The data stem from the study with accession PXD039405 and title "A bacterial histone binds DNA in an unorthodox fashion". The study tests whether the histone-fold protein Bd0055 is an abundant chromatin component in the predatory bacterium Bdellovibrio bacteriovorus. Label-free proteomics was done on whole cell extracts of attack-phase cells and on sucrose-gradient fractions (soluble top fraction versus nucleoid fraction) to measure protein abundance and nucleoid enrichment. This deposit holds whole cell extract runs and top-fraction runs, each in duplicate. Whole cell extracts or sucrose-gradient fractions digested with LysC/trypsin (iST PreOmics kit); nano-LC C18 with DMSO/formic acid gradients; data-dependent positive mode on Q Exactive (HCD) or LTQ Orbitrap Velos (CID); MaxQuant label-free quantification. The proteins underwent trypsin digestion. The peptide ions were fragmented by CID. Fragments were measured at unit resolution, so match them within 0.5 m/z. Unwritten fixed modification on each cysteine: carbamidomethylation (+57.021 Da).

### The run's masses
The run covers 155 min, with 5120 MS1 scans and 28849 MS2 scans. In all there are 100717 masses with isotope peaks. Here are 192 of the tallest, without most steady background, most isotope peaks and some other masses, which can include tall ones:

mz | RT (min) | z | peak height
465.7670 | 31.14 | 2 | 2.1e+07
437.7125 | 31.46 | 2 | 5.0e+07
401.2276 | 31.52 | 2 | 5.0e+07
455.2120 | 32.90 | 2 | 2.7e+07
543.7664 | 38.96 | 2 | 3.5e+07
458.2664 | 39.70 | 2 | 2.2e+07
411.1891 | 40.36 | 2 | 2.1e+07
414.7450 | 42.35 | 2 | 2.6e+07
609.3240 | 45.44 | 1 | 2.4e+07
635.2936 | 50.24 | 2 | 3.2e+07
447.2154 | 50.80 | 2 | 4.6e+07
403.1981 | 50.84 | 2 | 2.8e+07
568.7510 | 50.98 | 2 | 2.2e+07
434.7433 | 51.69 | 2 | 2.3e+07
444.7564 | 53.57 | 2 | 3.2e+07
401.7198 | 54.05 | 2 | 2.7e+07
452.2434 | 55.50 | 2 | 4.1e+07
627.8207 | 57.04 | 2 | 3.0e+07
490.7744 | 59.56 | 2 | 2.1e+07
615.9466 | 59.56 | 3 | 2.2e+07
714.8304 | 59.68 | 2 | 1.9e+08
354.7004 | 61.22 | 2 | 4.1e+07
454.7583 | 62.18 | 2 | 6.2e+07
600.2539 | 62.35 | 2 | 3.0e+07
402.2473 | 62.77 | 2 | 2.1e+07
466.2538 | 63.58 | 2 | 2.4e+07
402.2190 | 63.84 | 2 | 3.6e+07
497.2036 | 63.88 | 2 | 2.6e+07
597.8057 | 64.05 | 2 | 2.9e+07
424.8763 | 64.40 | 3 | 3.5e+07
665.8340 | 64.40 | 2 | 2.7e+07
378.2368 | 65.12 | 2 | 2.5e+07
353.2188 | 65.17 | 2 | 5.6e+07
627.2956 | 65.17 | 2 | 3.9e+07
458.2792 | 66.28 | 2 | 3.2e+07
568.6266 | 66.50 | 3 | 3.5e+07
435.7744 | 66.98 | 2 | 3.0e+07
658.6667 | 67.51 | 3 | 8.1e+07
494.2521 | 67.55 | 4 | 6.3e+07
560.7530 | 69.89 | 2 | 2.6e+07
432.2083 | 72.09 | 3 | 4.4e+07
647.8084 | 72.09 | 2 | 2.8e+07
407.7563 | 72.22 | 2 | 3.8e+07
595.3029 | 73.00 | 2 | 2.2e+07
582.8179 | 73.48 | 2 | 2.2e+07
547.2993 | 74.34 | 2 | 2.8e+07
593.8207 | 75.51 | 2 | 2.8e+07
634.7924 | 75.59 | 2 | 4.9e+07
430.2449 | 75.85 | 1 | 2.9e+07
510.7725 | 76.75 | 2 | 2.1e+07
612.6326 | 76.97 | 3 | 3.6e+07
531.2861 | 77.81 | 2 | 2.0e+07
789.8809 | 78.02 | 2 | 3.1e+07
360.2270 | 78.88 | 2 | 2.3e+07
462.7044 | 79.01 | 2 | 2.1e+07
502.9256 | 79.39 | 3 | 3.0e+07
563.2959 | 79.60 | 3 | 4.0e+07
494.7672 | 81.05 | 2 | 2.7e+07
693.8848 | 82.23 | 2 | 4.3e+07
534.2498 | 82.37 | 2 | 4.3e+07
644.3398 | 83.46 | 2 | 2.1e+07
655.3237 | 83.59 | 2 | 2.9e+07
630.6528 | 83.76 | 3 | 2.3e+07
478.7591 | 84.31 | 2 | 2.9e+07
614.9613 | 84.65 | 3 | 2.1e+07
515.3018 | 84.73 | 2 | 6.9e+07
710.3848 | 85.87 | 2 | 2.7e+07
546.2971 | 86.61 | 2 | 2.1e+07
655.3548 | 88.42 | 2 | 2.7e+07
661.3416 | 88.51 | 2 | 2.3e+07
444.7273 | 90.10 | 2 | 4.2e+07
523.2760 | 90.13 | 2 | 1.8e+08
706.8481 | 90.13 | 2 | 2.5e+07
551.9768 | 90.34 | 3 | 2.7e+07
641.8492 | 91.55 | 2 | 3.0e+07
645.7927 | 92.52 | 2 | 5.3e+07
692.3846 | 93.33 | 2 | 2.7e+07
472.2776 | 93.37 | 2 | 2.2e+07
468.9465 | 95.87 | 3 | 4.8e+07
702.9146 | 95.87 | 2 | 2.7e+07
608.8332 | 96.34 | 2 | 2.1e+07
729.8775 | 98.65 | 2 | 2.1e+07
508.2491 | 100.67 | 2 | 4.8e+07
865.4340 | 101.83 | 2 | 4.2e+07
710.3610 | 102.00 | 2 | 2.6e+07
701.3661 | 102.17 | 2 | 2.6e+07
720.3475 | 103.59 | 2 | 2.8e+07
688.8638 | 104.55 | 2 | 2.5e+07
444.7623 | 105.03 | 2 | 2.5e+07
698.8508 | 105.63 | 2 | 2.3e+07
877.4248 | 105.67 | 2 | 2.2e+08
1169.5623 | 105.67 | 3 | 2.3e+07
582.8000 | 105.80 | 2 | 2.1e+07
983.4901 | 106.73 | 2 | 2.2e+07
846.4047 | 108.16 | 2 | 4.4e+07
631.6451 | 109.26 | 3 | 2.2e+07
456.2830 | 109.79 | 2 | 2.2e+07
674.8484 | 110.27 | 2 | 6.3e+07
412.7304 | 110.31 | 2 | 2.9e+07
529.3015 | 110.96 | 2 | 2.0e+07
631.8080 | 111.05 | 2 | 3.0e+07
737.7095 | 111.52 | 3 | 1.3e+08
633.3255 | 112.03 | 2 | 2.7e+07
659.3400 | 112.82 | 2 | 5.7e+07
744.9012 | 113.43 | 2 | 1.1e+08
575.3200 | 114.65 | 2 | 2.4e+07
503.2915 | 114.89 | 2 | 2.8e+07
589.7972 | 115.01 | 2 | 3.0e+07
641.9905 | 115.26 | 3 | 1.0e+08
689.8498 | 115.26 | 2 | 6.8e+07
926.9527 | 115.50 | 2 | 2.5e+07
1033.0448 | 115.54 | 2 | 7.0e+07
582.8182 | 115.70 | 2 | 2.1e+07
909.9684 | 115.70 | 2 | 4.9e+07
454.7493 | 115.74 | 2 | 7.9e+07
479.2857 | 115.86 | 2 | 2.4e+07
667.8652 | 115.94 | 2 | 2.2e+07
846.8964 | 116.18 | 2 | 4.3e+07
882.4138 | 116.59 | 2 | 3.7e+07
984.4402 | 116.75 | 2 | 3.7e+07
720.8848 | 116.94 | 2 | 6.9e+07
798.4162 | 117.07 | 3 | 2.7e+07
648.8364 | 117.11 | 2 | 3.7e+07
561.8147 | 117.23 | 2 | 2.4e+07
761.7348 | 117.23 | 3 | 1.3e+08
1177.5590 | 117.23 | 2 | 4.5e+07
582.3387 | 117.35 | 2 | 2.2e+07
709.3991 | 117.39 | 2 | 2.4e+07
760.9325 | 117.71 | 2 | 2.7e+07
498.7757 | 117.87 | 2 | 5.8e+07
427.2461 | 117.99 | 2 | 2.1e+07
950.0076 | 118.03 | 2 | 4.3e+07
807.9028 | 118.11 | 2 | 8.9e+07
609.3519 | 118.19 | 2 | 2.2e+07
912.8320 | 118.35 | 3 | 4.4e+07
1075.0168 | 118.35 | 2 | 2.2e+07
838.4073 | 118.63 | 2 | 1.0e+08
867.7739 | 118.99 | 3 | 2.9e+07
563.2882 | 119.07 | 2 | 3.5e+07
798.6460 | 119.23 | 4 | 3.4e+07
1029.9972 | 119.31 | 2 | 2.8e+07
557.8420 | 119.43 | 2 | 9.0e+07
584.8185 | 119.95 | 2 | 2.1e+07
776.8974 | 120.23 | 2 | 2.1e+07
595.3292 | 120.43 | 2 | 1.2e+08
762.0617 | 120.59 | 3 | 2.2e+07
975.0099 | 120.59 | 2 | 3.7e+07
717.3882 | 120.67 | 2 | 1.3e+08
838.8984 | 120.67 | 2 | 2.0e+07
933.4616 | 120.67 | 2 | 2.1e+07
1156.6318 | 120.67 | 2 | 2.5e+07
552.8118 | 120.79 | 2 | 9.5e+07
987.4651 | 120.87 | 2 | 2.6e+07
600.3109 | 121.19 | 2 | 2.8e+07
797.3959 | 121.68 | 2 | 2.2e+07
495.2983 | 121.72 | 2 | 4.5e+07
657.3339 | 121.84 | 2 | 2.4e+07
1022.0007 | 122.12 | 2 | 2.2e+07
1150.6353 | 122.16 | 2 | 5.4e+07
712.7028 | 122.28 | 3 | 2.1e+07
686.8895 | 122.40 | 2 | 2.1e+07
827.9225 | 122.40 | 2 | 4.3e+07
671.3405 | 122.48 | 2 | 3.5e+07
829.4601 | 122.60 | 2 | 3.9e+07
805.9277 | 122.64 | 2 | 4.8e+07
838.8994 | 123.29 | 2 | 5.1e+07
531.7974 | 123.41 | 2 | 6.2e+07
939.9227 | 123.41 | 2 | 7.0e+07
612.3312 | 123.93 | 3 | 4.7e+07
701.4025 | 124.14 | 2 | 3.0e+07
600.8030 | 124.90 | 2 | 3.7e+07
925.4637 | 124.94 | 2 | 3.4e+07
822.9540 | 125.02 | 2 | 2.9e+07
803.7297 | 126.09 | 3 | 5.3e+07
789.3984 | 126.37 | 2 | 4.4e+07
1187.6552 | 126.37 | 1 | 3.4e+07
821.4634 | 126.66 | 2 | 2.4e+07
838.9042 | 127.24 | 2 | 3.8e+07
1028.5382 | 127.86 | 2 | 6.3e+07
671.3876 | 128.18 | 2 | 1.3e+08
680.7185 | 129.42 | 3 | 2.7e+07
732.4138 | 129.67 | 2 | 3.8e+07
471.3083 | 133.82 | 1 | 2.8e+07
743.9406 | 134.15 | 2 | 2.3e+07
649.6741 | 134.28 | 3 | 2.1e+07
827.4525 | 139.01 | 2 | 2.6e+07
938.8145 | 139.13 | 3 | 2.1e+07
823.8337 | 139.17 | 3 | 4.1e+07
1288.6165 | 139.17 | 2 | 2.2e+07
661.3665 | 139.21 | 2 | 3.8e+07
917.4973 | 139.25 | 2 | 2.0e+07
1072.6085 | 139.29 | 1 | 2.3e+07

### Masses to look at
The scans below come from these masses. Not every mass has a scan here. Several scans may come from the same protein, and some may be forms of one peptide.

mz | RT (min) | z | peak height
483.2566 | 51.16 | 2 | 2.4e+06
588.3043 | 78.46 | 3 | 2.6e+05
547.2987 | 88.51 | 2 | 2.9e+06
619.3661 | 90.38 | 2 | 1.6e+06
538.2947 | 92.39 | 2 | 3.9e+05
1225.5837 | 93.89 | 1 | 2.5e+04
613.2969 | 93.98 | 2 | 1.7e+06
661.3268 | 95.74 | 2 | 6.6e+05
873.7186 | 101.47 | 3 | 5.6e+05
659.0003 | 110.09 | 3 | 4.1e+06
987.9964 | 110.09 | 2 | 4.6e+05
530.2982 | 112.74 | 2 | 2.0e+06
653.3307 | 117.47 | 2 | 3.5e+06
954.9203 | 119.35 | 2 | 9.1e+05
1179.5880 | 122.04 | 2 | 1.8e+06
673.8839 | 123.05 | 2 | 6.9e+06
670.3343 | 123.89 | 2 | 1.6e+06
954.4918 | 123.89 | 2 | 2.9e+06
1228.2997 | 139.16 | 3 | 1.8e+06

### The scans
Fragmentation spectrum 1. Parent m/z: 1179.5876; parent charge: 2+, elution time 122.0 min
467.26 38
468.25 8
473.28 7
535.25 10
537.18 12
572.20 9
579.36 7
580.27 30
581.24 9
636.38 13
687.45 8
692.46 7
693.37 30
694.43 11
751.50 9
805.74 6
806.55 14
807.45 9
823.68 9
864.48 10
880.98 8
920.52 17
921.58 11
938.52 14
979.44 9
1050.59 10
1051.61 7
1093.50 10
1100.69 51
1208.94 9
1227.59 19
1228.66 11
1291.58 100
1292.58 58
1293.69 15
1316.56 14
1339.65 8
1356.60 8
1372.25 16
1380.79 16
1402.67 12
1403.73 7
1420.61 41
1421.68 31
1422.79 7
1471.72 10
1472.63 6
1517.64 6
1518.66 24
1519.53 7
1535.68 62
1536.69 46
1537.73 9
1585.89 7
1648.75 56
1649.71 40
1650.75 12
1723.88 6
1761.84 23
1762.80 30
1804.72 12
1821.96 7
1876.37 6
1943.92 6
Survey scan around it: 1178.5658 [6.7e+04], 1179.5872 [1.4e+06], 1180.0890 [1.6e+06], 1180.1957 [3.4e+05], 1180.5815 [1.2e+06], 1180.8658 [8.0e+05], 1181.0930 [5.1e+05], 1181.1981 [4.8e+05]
Leading candidate: QGANLLLLDEPTNDLDVNTM(+15.99)R 99%
Matched peaks: 537.18 (y4+), 636.38 (y5+), 751.50 (y6+), 864.48 (y7+), 979.44 (y8+), 1093.50 (y9+), 1291.58 (y11+), 1420.61 (y12+), 1535.68 (y13+), 1648.75 (y14+), 1761.84 (y15+), 823.68 (b8+), 938.52 (b9+), 1821.96 (b17+), 1402.67 (y12-H2O+), 1517.64 (y13-H2O+), 1518.66 (y13-NH3+), 467.26 (b5-NH3+), 579.36 (b6-H2O+), 580.27 (b6-NH3+), 692.46 (b7-H2O+), 693.37 (b7-NH3+), 806.55 (b8-NH3+), 920.52 (b9-H2O+), 1050.59 (b10-NH3+), 468.25 (b5-NH3+ isotope), 581.24 (b6-NH3+ isotope), 694.43 (b7-NH3+ isotope), 807.45 (b8-NH3+ isotope), 1292.58 (y11+ isotope), 1403.73 (y12-H2O+ isotope), 1421.68 (y12+ isotope), 1519.53 (y13-NH3+ isotope), 1536.69 (y13+ isotope), 1649.71 (y14+ isotope), 1762.80 (y15+ isotope)

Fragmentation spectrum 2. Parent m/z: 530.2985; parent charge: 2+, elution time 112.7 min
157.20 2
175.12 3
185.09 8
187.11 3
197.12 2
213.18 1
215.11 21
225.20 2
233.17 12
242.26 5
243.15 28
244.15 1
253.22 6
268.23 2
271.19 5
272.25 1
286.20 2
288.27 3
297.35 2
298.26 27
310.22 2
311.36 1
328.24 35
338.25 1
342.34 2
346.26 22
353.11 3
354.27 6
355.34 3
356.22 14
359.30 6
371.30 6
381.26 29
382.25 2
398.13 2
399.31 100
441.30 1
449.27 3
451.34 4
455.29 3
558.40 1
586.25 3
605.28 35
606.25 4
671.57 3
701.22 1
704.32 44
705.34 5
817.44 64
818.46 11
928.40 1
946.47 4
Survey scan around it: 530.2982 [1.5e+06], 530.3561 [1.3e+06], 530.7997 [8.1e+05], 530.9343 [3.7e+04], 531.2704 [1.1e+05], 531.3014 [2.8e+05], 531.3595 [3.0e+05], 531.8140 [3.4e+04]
Leading candidate: IEIVMDALR 99%
Matched peaks: 175.12 (y1+), 288.27 (y2+), 359.30 (y3+), 605.28 (y5+), 704.32 (y6+), 817.44 (y7+), 946.47 (y8+), 243.15 (b2+), 356.22 (b3+), 455.29 (b4+), 586.25 (b5+), 271.19 (y2-NH3+), 225.20 (b2-H2O+), 215.11 (a2+), 328.24 (a3+), 606.25 (y5+ isotope), 705.34 (y6+ isotope), 818.46 (y7+ isotope)

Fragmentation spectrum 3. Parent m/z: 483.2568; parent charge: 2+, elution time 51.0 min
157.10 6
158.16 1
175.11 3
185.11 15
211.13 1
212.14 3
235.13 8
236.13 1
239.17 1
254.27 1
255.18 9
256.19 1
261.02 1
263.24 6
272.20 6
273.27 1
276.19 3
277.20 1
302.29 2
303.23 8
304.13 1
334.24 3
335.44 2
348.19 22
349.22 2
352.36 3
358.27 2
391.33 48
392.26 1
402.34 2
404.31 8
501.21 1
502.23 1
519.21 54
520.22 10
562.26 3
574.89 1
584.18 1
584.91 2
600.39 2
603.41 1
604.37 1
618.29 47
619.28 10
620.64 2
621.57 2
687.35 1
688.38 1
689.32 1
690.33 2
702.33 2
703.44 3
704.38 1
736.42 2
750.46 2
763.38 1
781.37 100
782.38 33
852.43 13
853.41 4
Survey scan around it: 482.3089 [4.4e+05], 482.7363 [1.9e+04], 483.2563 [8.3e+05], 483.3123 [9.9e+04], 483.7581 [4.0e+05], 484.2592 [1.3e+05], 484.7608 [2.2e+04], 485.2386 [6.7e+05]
Leading candidate: IAYVDQTR 99%
Matched peaks: 175.11 (y1+), 276.19 (y2+), 404.31 (y3+), 519.21 (y4+), 618.29 (y5+), 781.37 (y6+), 391.33 (y6++), 852.43 (y7+), 185.11 (b2+), 348.19 (b3+), 562.26 (b5+), 690.33 (b6+), 520.22 (y4+ isotope), 619.28 (y5+ isotope), 782.38 (y6+ isotope), 853.41 (y7+ isotope)

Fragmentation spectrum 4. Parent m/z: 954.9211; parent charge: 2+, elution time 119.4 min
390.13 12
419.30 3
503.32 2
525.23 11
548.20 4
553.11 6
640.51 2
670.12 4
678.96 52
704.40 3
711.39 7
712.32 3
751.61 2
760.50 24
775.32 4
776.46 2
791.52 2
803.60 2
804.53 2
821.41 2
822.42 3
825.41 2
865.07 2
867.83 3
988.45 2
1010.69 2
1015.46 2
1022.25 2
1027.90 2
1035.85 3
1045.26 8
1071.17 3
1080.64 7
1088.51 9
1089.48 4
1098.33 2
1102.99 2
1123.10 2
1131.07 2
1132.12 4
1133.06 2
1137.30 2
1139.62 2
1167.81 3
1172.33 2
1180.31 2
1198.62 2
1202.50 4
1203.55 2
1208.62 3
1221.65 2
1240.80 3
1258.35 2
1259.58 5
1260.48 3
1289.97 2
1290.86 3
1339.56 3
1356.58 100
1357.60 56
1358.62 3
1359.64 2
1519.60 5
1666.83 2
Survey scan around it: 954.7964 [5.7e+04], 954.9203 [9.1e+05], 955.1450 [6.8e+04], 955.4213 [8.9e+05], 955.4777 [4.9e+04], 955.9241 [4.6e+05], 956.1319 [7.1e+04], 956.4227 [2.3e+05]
Leading candidate: IEFYPGNFTEYEEDR 99%
Matched peaks: 419.30 (y3+), 548.20 (y4+), 711.39 (y5+), 1088.51 (y8+), 1202.50 (y9+), 1259.58 (y10+), 1356.58 (y11+), 678.96 (y11++), 1519.60 (y12+), 760.50 (y12++), 390.13 (b3+), 821.41 (b7+), 822.42 (y6-H2O+), 1339.56 (y11-NH3+), 525.23 (a4+), 712.32 (y5+ isotope), 1089.48 (y8+ isotope), 1203.55 (y9+ isotope), 1260.48 (y10+ isotope), 1357.60 (y11+ isotope)

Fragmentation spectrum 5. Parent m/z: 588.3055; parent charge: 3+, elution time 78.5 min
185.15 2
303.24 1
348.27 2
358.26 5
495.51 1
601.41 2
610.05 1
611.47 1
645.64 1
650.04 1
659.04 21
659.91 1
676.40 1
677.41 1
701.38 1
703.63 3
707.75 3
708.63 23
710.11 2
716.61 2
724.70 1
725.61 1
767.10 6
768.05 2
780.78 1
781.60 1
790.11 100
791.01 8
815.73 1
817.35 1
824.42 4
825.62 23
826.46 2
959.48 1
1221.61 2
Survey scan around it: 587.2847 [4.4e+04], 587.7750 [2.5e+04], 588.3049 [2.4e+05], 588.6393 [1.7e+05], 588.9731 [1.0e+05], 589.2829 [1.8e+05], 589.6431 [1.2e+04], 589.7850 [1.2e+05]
Leading candidate: IAYVDQTRETLDPNK 99%
Matched peaks: 358.26 (y3+), 601.41 (y10++), 659.04 (y11++), 708.63 (y12++), 790.11 (y13++), 825.62 (y14++), 703.63 (b12++)

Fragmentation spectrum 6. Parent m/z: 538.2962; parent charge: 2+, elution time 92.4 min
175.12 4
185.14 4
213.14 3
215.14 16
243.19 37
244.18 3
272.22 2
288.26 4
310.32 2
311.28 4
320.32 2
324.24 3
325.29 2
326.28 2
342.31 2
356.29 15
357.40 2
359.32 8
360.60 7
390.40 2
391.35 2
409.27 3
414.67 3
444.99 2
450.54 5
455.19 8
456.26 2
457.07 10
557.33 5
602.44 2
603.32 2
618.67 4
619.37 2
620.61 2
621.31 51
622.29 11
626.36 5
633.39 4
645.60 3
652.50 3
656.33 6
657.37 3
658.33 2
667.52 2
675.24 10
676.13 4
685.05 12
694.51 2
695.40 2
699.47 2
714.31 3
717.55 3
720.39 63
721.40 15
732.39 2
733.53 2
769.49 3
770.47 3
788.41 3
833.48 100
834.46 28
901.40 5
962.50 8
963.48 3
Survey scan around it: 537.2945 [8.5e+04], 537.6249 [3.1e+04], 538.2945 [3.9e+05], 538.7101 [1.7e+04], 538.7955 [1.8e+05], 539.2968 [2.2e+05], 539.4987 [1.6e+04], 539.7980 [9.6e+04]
Compared with scan 2, the neutral mass is about 16.00 Da heavier. Recurring here: scan 2's b2+, b3+, y1+, y2+ and y3+. Moved by the same mass: that scan's b5+ to 602.44, y5+ to 621.31, y6+ to 720.39, y7+ to 833.48, y8+ to 962.50.
Leading candidate: IEIVM(+15.99)DALR 99%
Matched peaks: 175.12 (y1+), 288.26 (y2+), 359.32 (y3+), 621.31 (y5+), 720.39 (y6+), 833.48 (y7+), 962.50 (y8+), 243.19 (b2+), 356.29 (b3+), 602.44 (b5+), 788.41 (b7+), 901.40 (b8+), 342.31 (y3-NH3+), 215.14 (a2+), 357.40 (b3+ isotope), 622.29 (y5+ isotope), 721.40 (y6+ isotope), 834.46 (y7+ isotope), 963.48 (y8+ isotope)

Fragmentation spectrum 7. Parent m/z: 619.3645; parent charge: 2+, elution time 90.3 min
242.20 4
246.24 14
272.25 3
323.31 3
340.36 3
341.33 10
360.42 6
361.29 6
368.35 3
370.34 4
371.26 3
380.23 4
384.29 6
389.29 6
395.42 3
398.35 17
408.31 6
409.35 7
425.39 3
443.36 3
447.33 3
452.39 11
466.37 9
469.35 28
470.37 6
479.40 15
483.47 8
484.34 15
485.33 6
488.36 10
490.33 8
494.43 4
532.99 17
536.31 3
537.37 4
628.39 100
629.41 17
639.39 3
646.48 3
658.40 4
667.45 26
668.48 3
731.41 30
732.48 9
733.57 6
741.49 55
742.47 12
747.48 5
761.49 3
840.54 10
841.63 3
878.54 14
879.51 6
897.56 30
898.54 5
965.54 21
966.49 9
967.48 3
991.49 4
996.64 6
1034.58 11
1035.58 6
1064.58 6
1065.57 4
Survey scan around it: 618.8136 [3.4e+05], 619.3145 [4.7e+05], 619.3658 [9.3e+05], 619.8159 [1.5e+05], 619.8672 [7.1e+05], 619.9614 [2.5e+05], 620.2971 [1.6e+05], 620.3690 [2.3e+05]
Leading candidate: GAIVGVIGPNGVGK 99%
Matched peaks: 628.39 (y7+), 741.49 (y8+), 840.54 (y9+), 897.56 (y10+), 996.64 (y11+), 242.20 (b3+), 341.33 (b4+), 398.35 (b5+), 667.45 (b8+), 878.54 (b10+), 1034.58 (b12+), 323.31 (b4-H2O+), 380.23 (b5-H2O+), 479.40 (b6-H2O+), 370.34 (a5+), 469.35 (a6+), 629.41 (y7+ isotope), 668.48 (b8+ isotope), 742.47 (y8+ isotope), 841.63 (y9+ isotope), 898.54 (y10+ isotope), 1035.58 (b12+ isotope)

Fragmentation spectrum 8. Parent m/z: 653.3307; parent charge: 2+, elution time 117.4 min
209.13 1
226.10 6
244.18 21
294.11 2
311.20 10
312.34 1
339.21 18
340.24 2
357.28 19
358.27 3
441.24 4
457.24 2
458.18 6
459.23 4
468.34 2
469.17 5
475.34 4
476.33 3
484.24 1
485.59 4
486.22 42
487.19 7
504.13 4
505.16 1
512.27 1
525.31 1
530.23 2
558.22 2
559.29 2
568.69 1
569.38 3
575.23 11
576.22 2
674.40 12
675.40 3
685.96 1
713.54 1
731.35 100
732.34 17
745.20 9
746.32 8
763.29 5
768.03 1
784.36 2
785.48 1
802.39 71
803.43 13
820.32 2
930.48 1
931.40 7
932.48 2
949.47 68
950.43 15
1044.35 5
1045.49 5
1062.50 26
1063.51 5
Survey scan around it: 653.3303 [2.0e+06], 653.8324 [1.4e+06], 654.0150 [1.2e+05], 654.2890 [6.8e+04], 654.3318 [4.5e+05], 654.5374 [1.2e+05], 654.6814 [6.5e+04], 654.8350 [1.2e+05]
Leading candidate: ENIFAGMGELPK 99%
Matched peaks: 357.28 (y3+), 674.40 (y6+), 731.35 (y7+), 802.39 (y8+), 949.47 (y9+), 475.34 (y9++), 504.13 (b4+), 575.23 (b5+), 763.29 (b7+), 820.32 (b8+), 469.17 (y4-NH3+), 226.10 (b2-H2O+), 745.20 (b7-H2O+), 244.18 (y2+ or b2+), 339.21 (b3-H2O+ or y3-H2O+), 486.22 (y4+ or b4-H2O+), 1062.50 (b10+ or y10+), 358.27 (y3+ isotope), 505.16 (b4+ isotope), 576.22 (b5+ isotope), 675.40 (y6+ isotope), 732.34 (y7+ isotope), 803.43 (y8+ isotope), 950.43 (y9+ isotope)

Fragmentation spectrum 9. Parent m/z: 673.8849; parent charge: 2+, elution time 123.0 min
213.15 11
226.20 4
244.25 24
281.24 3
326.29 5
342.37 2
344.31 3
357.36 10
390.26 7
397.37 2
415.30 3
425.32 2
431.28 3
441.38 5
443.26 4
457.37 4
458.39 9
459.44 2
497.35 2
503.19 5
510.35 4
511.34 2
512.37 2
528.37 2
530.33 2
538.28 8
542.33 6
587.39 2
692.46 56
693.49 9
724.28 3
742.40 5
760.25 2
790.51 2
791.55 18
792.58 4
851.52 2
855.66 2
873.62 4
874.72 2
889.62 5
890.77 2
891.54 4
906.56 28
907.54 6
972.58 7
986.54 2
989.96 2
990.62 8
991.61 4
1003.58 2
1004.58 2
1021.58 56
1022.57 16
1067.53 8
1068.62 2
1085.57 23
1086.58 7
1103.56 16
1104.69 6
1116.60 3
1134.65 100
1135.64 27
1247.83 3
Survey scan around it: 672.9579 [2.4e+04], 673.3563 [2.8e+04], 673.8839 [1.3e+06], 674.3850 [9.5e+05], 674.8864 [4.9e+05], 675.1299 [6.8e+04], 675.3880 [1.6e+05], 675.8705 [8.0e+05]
Leading candidate: VLLDDVSFTIPK 99%
Matched peaks: 244.25 (y2+), 357.36 (y3+), 458.39 (y4+), 692.46 (y6+), 791.55 (y7+), 906.56 (y8+), 1021.58 (y9+), 1134.65 (y10+), 1247.83 (y11+), 213.15 (b2+), 326.29 (b3+), 742.40 (b7+), 990.62 (b9+), 1103.56 (b10+), 226.20 (y2-H2O+), 587.39 (y5-H2O+), 1003.58 (y9-H2O+), 1116.60 (y10-H2O+), 538.28 (b5-H2O+), 972.58 (b9-H2O+), 1085.57 (b10-H2O+), 528.37 (a5+), 459.44 (y4+ isotope), 693.49 (y6+ isotope), 792.58 (y7+ isotope), 907.54 (y8+ isotope), 991.61 (b9+ isotope), 1022.57 (y9+ isotope), 1086.58 (b10-H2O+ isotope), 1104.69 (b10+ isotope), 1135.64 (y10+ isotope)

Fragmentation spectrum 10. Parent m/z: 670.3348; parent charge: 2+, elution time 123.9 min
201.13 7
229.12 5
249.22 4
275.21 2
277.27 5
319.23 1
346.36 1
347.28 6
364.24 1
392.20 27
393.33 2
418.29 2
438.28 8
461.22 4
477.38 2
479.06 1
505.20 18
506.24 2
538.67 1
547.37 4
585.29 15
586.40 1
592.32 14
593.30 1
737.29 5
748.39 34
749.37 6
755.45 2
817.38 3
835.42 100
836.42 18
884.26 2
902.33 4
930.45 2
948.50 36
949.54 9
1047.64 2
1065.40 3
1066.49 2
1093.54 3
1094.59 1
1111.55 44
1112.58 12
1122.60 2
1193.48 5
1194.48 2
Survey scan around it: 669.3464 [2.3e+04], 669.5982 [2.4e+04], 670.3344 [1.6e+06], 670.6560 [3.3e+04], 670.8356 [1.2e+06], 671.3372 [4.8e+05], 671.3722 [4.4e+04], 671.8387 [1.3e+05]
Leading candidate: DIYLSYFYGAK 99%
Matched peaks: 275.21 (y3+), 438.28 (y4+), 585.29 (y5+), 748.39 (y6+), 835.42 (y7+), 948.50 (y8+), 1111.55 (y9+), 229.12 (b2+), 392.20 (b3+), 505.20 (b4+), 592.32 (b5+), 902.33 (b7+), 1065.40 (b8+), 1193.48 (b10+), 817.38 (y7-H2O+), 930.45 (y8-H2O+), 1093.54 (y9-H2O+), 547.37 (y9-H2O++), 737.29 (b6-H2O+), 364.24 (a3+), 477.38 (a4+), 393.33 (b3+ isotope), 506.24 (b4+ isotope), 586.40 (y5+ isotope), 593.30 (b5+ isotope), 749.37 (y6+ isotope), 836.42 (y7+ isotope), 949.54 (y8+ isotope), 1066.49 (b8+ isotope), 1112.58 (y9+ isotope), 1194.48 (b10+ isotope)

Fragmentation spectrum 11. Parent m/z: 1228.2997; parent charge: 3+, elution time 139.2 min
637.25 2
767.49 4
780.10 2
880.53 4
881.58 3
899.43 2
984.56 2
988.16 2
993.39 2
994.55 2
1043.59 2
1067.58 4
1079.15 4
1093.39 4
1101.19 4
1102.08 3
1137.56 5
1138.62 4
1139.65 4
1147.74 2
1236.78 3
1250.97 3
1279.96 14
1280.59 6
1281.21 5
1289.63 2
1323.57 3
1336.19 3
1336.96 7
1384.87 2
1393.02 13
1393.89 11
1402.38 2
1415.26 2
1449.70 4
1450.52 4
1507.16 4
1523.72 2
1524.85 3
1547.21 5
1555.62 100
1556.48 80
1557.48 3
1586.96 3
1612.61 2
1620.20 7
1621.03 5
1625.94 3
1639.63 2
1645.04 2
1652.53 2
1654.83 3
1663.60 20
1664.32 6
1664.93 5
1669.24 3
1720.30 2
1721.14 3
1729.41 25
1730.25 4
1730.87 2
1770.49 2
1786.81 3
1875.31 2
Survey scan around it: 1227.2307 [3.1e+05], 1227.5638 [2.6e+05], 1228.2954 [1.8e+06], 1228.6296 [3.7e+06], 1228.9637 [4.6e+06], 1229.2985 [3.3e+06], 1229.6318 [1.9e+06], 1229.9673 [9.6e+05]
Leading candidate: LIMSEPDILLLDEPTNHLDAESVAWLEQYLSK 99%
Matched peaks: 767.49 (y6+), 880.53 (y7+), 1137.56 (y9+), 1236.78 (y10+), 1323.57 (y11+), 1523.72 (y13+), 1101.19 (y19++), 1279.96 (y22++), 1336.19 (y23++), 1393.02 (y24++), 1555.62 (y27++), 1663.60 (y29++), 899.43 (b8+), 1138.62 (y9+ isotope)

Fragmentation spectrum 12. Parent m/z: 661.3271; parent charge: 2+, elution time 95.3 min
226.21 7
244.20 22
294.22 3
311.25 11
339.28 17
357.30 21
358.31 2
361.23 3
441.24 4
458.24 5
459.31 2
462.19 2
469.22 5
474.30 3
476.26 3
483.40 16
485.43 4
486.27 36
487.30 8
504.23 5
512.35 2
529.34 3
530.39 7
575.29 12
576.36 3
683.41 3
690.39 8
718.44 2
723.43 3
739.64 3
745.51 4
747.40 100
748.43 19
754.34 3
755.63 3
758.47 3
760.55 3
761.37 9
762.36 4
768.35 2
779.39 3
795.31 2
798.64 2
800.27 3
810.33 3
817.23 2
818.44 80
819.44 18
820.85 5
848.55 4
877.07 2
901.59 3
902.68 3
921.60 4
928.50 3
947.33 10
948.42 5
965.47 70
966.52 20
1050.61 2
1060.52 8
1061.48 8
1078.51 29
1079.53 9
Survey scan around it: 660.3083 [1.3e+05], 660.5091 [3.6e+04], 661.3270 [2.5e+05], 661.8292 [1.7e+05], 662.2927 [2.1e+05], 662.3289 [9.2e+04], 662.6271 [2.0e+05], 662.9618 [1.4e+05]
Compared with scan 8, this peptide measures about 15.99 Da heavier. The peaks in common include that scan's b4+ and b5+. Moved by the same mass: scan 8's b7+ to 779.39, y6+ to 690.39, y7+ to 747.40, y8+ to 818.44, y9+ to 965.47.
Leading candidate: ENIFAGM(+15.99)GELPK 99%
Matched peaks: 486.27 (y4+), 690.39 (y6+), 747.40 (y7+), 818.44 (y8+), 965.47 (y9+), 483.40 (y9++), 504.23 (b4+), 575.29 (b5+), 779.39 (b7+), 469.22 (y4-NH3+), 761.37 (b7-H2O+), 947.33 (b9-H2O+), 476.26 (a4+), 244.20 (y2+ or b2+), 339.28 (y3-H2O+ or b3-H2O+), 357.30 (y3+ or b3+), 1078.51 (b10+ or y10+), 576.36 (b5+ isotope), 748.43 (y7+ isotope), 819.44 (y8+ isotope), 966.52 (y9+ isotope)

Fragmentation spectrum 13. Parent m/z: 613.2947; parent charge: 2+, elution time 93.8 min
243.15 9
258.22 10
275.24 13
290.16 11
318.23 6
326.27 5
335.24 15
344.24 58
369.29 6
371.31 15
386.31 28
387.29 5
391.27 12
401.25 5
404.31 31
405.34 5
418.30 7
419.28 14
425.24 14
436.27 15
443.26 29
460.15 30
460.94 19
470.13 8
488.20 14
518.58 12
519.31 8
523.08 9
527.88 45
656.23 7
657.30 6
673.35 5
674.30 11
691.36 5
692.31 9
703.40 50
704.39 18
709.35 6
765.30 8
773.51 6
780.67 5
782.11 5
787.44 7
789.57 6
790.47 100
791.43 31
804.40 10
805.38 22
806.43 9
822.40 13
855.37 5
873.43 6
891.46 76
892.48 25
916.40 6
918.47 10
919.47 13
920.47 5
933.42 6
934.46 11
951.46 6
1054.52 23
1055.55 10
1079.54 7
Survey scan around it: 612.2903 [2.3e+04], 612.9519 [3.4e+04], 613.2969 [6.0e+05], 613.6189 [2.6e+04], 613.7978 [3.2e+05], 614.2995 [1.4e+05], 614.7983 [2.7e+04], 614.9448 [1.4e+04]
Leading candidate: GNYTSWLEQK 99%
Matched peaks: 275.24 (y2+), 404.31 (y3+), 703.40 (y5+), 790.47 (y6+), 891.46 (y7+), 1054.52 (y8+), 527.88 (y8++), 335.24 (b3+), 436.27 (b4+), 709.35 (b6+), 822.40 (b7+), 951.46 (b8+), 1079.54 (b9+), 258.22 (y2-NH3+), 386.31 (y3-H2O+), 773.51 (y6-NH3+), 873.43 (y7-H2O+), 318.23 (b3-NH3+), 418.30 (b4-H2O+), 419.28 (b4-NH3+), 691.36 (b6-H2O+), 692.31 (b6-NH3+), 804.40 (b7-H2O+), 805.38 (b7-NH3+), 933.42 (b8-H2O+), 934.46 (b8-NH3+), 405.34 (y3+ isotope), 704.39 (y5+ isotope), 791.43 (y6+ isotope), 806.43 (b7-NH3+ isotope), 892.48 (y7+ isotope), 1055.55 (y8+ isotope)

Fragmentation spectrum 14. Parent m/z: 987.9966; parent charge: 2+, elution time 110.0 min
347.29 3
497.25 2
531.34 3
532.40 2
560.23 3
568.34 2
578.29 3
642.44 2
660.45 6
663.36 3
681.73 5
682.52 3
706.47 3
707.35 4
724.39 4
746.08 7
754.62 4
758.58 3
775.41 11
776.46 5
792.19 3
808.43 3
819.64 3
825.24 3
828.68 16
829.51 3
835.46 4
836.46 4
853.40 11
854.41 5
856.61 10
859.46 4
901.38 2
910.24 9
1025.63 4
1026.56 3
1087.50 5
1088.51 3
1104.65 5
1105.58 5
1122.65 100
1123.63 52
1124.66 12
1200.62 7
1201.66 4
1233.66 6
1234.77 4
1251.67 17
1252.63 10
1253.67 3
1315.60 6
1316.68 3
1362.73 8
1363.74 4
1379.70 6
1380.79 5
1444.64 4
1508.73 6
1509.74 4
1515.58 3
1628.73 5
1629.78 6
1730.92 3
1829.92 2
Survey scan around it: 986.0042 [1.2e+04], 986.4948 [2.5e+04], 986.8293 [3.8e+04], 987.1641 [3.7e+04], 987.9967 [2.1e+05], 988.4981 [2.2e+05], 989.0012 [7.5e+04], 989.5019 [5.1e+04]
Leading candidate: VGYFEQEPHLDEALTVK 99%
Matched peaks: 347.29 (y3+), 531.34 (y5+), 660.45 (y6+), 775.41 (y7+), 1025.63 (y9+), 1122.65 (y10+), 1251.67 (y11+), 1379.70 (y12+), 1508.73 (y13+), 828.68 (y14++), 910.24 (y15++), 724.39 (b6+), 853.40 (b7+), 1087.50 (b9+), 1200.62 (b10+), 1315.60 (b11+), 1444.64 (b12+), 1515.58 (b13+), 1628.73 (b14+), 642.44 (y6-H2O+), 1104.65 (y10-H2O+), 1233.66 (y11-H2O+), 1362.73 (y12-NH3+), 578.29 (b5-H2O+), 706.47 (b6-H2O+), 707.35 (b6-NH3+), 835.46 (b7-H2O+), 836.46 (b7-NH3+), 856.61 (b15-H2O++), 568.34 (a5+), 776.46 (y7+ isotope), 854.41 (b7+ isotope), 1026.56 (y9+ isotope), 1088.51 (b9+ isotope), 1123.63 (y10+ isotope), 1201.66 (b10+ isotope), 1234.77 (y11-H2O+ isotope), 1252.63 (y11+ isotope), 1316.68 (b11+ isotope), 1363.74 (y12-NH3+ isotope), 1380.79 (y12+ isotope), 1509.74 (y13+ isotope), 1629.78 (b14+ isotope)

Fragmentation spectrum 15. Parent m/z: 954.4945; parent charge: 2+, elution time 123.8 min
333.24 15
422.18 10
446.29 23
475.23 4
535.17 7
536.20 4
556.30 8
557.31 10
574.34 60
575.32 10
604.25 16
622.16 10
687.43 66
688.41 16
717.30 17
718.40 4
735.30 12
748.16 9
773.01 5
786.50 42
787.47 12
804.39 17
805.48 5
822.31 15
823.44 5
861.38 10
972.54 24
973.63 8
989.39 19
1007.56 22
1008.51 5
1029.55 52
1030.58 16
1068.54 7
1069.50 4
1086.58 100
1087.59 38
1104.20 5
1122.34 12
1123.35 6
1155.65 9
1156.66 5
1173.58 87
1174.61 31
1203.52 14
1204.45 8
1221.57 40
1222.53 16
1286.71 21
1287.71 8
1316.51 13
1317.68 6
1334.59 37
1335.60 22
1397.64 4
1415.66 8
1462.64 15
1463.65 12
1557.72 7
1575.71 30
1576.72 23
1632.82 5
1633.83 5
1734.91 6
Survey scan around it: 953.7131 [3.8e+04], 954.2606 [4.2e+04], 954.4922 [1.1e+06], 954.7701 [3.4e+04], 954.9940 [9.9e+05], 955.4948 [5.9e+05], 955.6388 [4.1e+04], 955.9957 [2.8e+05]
Leading candidate: SIYEELSGGADVIQLGTR 99%
Matched peaks: 333.24 (y3+), 446.29 (y4+), 574.34 (y5+), 687.43 (y6+), 786.50 (y7+), 972.54 (y9+), 1029.55 (y10+), 1086.58 (y11+), 1173.58 (y12+), 1286.71 (y13+), 1415.66 (y14+), 773.01 (y15++), 622.16 (b5+), 735.30 (b6+), 822.31 (b7+), 1007.56 (b10+), 1221.57 (b12+), 1334.59 (b13+), 1462.64 (b14+), 1575.71 (b15+), 1632.82 (b16+), 556.30 (y5-H2O+), 557.31 (y5-NH3+), 1068.54 (y11-H2O+), 1155.65 (y12-H2O+), 1397.64 (y14-H2O+), 475.23 (b4-H2O+), 604.25 (b5-H2O+), 717.30 (b6-H2O+), 804.39 (b7-H2O+), 861.38 (b8-H2O+), 989.39 (b10-H2O+), 1203.52 (b12-H2O+), 1557.72 (b15-H2O+), 575.32 (y5+ isotope), 688.41 (y6+ isotope), 718.40 (b6-H2O+ isotope), 787.47 (y7+ isotope), 805.48 (b7-H2O+ isotope), 823.44 (b7+ isotope), 973.63 (y9+ isotope), 1008.51 (b10+ isotope), 1030.58 (y10+ isotope), 1087.59 (y11+ isotope), 1174.61 (y12+ isotope), 1204.45 (b12-H2O+ isotope), 1222.53 (b12+ isotope), 1287.71 (y13+ isotope), 1335.60 (b13+ isotope), 1463.65 (b14+ isotope), 1576.72 (b15+ isotope), 1633.83 (b16+ isotope)

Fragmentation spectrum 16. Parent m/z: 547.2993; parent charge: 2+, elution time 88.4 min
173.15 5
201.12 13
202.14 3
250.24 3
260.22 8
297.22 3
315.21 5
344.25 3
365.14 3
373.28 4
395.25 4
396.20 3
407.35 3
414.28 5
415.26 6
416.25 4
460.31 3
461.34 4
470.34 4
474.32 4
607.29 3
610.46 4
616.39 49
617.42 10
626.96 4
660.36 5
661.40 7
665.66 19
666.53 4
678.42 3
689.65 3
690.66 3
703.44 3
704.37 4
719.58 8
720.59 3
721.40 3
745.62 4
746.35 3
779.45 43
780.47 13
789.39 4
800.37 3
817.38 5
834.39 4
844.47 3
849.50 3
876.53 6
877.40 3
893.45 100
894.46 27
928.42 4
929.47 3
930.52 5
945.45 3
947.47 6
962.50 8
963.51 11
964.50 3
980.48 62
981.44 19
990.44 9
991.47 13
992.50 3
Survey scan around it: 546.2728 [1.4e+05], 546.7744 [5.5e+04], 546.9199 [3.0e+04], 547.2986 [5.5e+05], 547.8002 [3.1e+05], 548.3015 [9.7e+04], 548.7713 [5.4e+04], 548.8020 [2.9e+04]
Leading candidate: ISNYENLLK 99%
Matched peaks: 260.22 (y2+), 373.28 (y3+), 616.39 (y5+), 779.45 (y6+), 893.45 (y7+), 980.48 (y8+), 201.12 (b2+), 315.21 (b3+), 607.29 (b5+), 721.40 (b6+), 834.39 (b7+), 947.47 (b8+), 470.34 (y4-NH3+), 876.53 (y7-NH3+), 962.50 (y8-H2O+), 963.51 (y8-NH3+), 297.22 (b3-H2O+), 460.31 (b4-H2O+), 704.37 (b6-NH3+), 817.38 (b7-NH3+), 930.52 (b8-NH3+), 173.15 (a2+), 617.42 (y5+ isotope), 780.47 (y6+ isotope), 877.40 (y7-NH3+ isotope), 894.46 (y7+ isotope), 964.50 (y8-NH3+ isotope), 981.44 (y8+ isotope)

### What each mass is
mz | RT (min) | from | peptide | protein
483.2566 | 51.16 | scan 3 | IAYVDQTR | ettA
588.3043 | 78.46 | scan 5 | IAYVDQTRETLDPNK | ettA
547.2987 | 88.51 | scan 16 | ISNYENLLK | ettA
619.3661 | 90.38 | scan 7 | GAIVGVIGPNGVGK | ettA
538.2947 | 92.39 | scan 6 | IEIVM(+15.99)DALR | ettA
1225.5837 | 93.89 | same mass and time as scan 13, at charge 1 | GNYTSWLEQK | ettA
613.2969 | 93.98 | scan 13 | GNYTSWLEQK | ettA
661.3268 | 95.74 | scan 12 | ENIFAGM(+15.99)GELPK | ettA
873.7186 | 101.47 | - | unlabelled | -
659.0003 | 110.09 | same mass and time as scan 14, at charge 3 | VGYFEQEPHLDEALTVK | ettA
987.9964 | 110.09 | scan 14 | VGYFEQEPHLDEALTVK | ettA
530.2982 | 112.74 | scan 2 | IEIVMDALR | ettA
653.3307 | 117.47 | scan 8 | ENIFAGMGELPK | ettA
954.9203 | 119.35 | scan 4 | IEFYPGNFTEYEEDR | ettA
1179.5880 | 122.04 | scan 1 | QGANLLLLDEPTNDLDVNTM(+15.99)R | ettA
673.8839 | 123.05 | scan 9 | VLLDDVSFTIPK | ettA
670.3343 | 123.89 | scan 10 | DIYLSYFYGAK | ettA
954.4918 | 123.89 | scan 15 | SIYEELSGGADVIQLGTR | ettA
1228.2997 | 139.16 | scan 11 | LIMSEPDILLLDEPTNHLDAESVAWLEQYLSK | ettA

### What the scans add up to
- Scans 1, 2, 3, 4, 5, 6, 7, 8, 9, 10, 11, 12, 13, 14, 15 and 16: 14 peptides of Energy-dependent translational throttle protein EttA (ettA, Q6MNC7). These scans cover residues 25-35, 72-100, 148-156, 180-211, 246-255, 295-303, 341-366, 392-424, 465-485 and 524-538 of its 556 residues.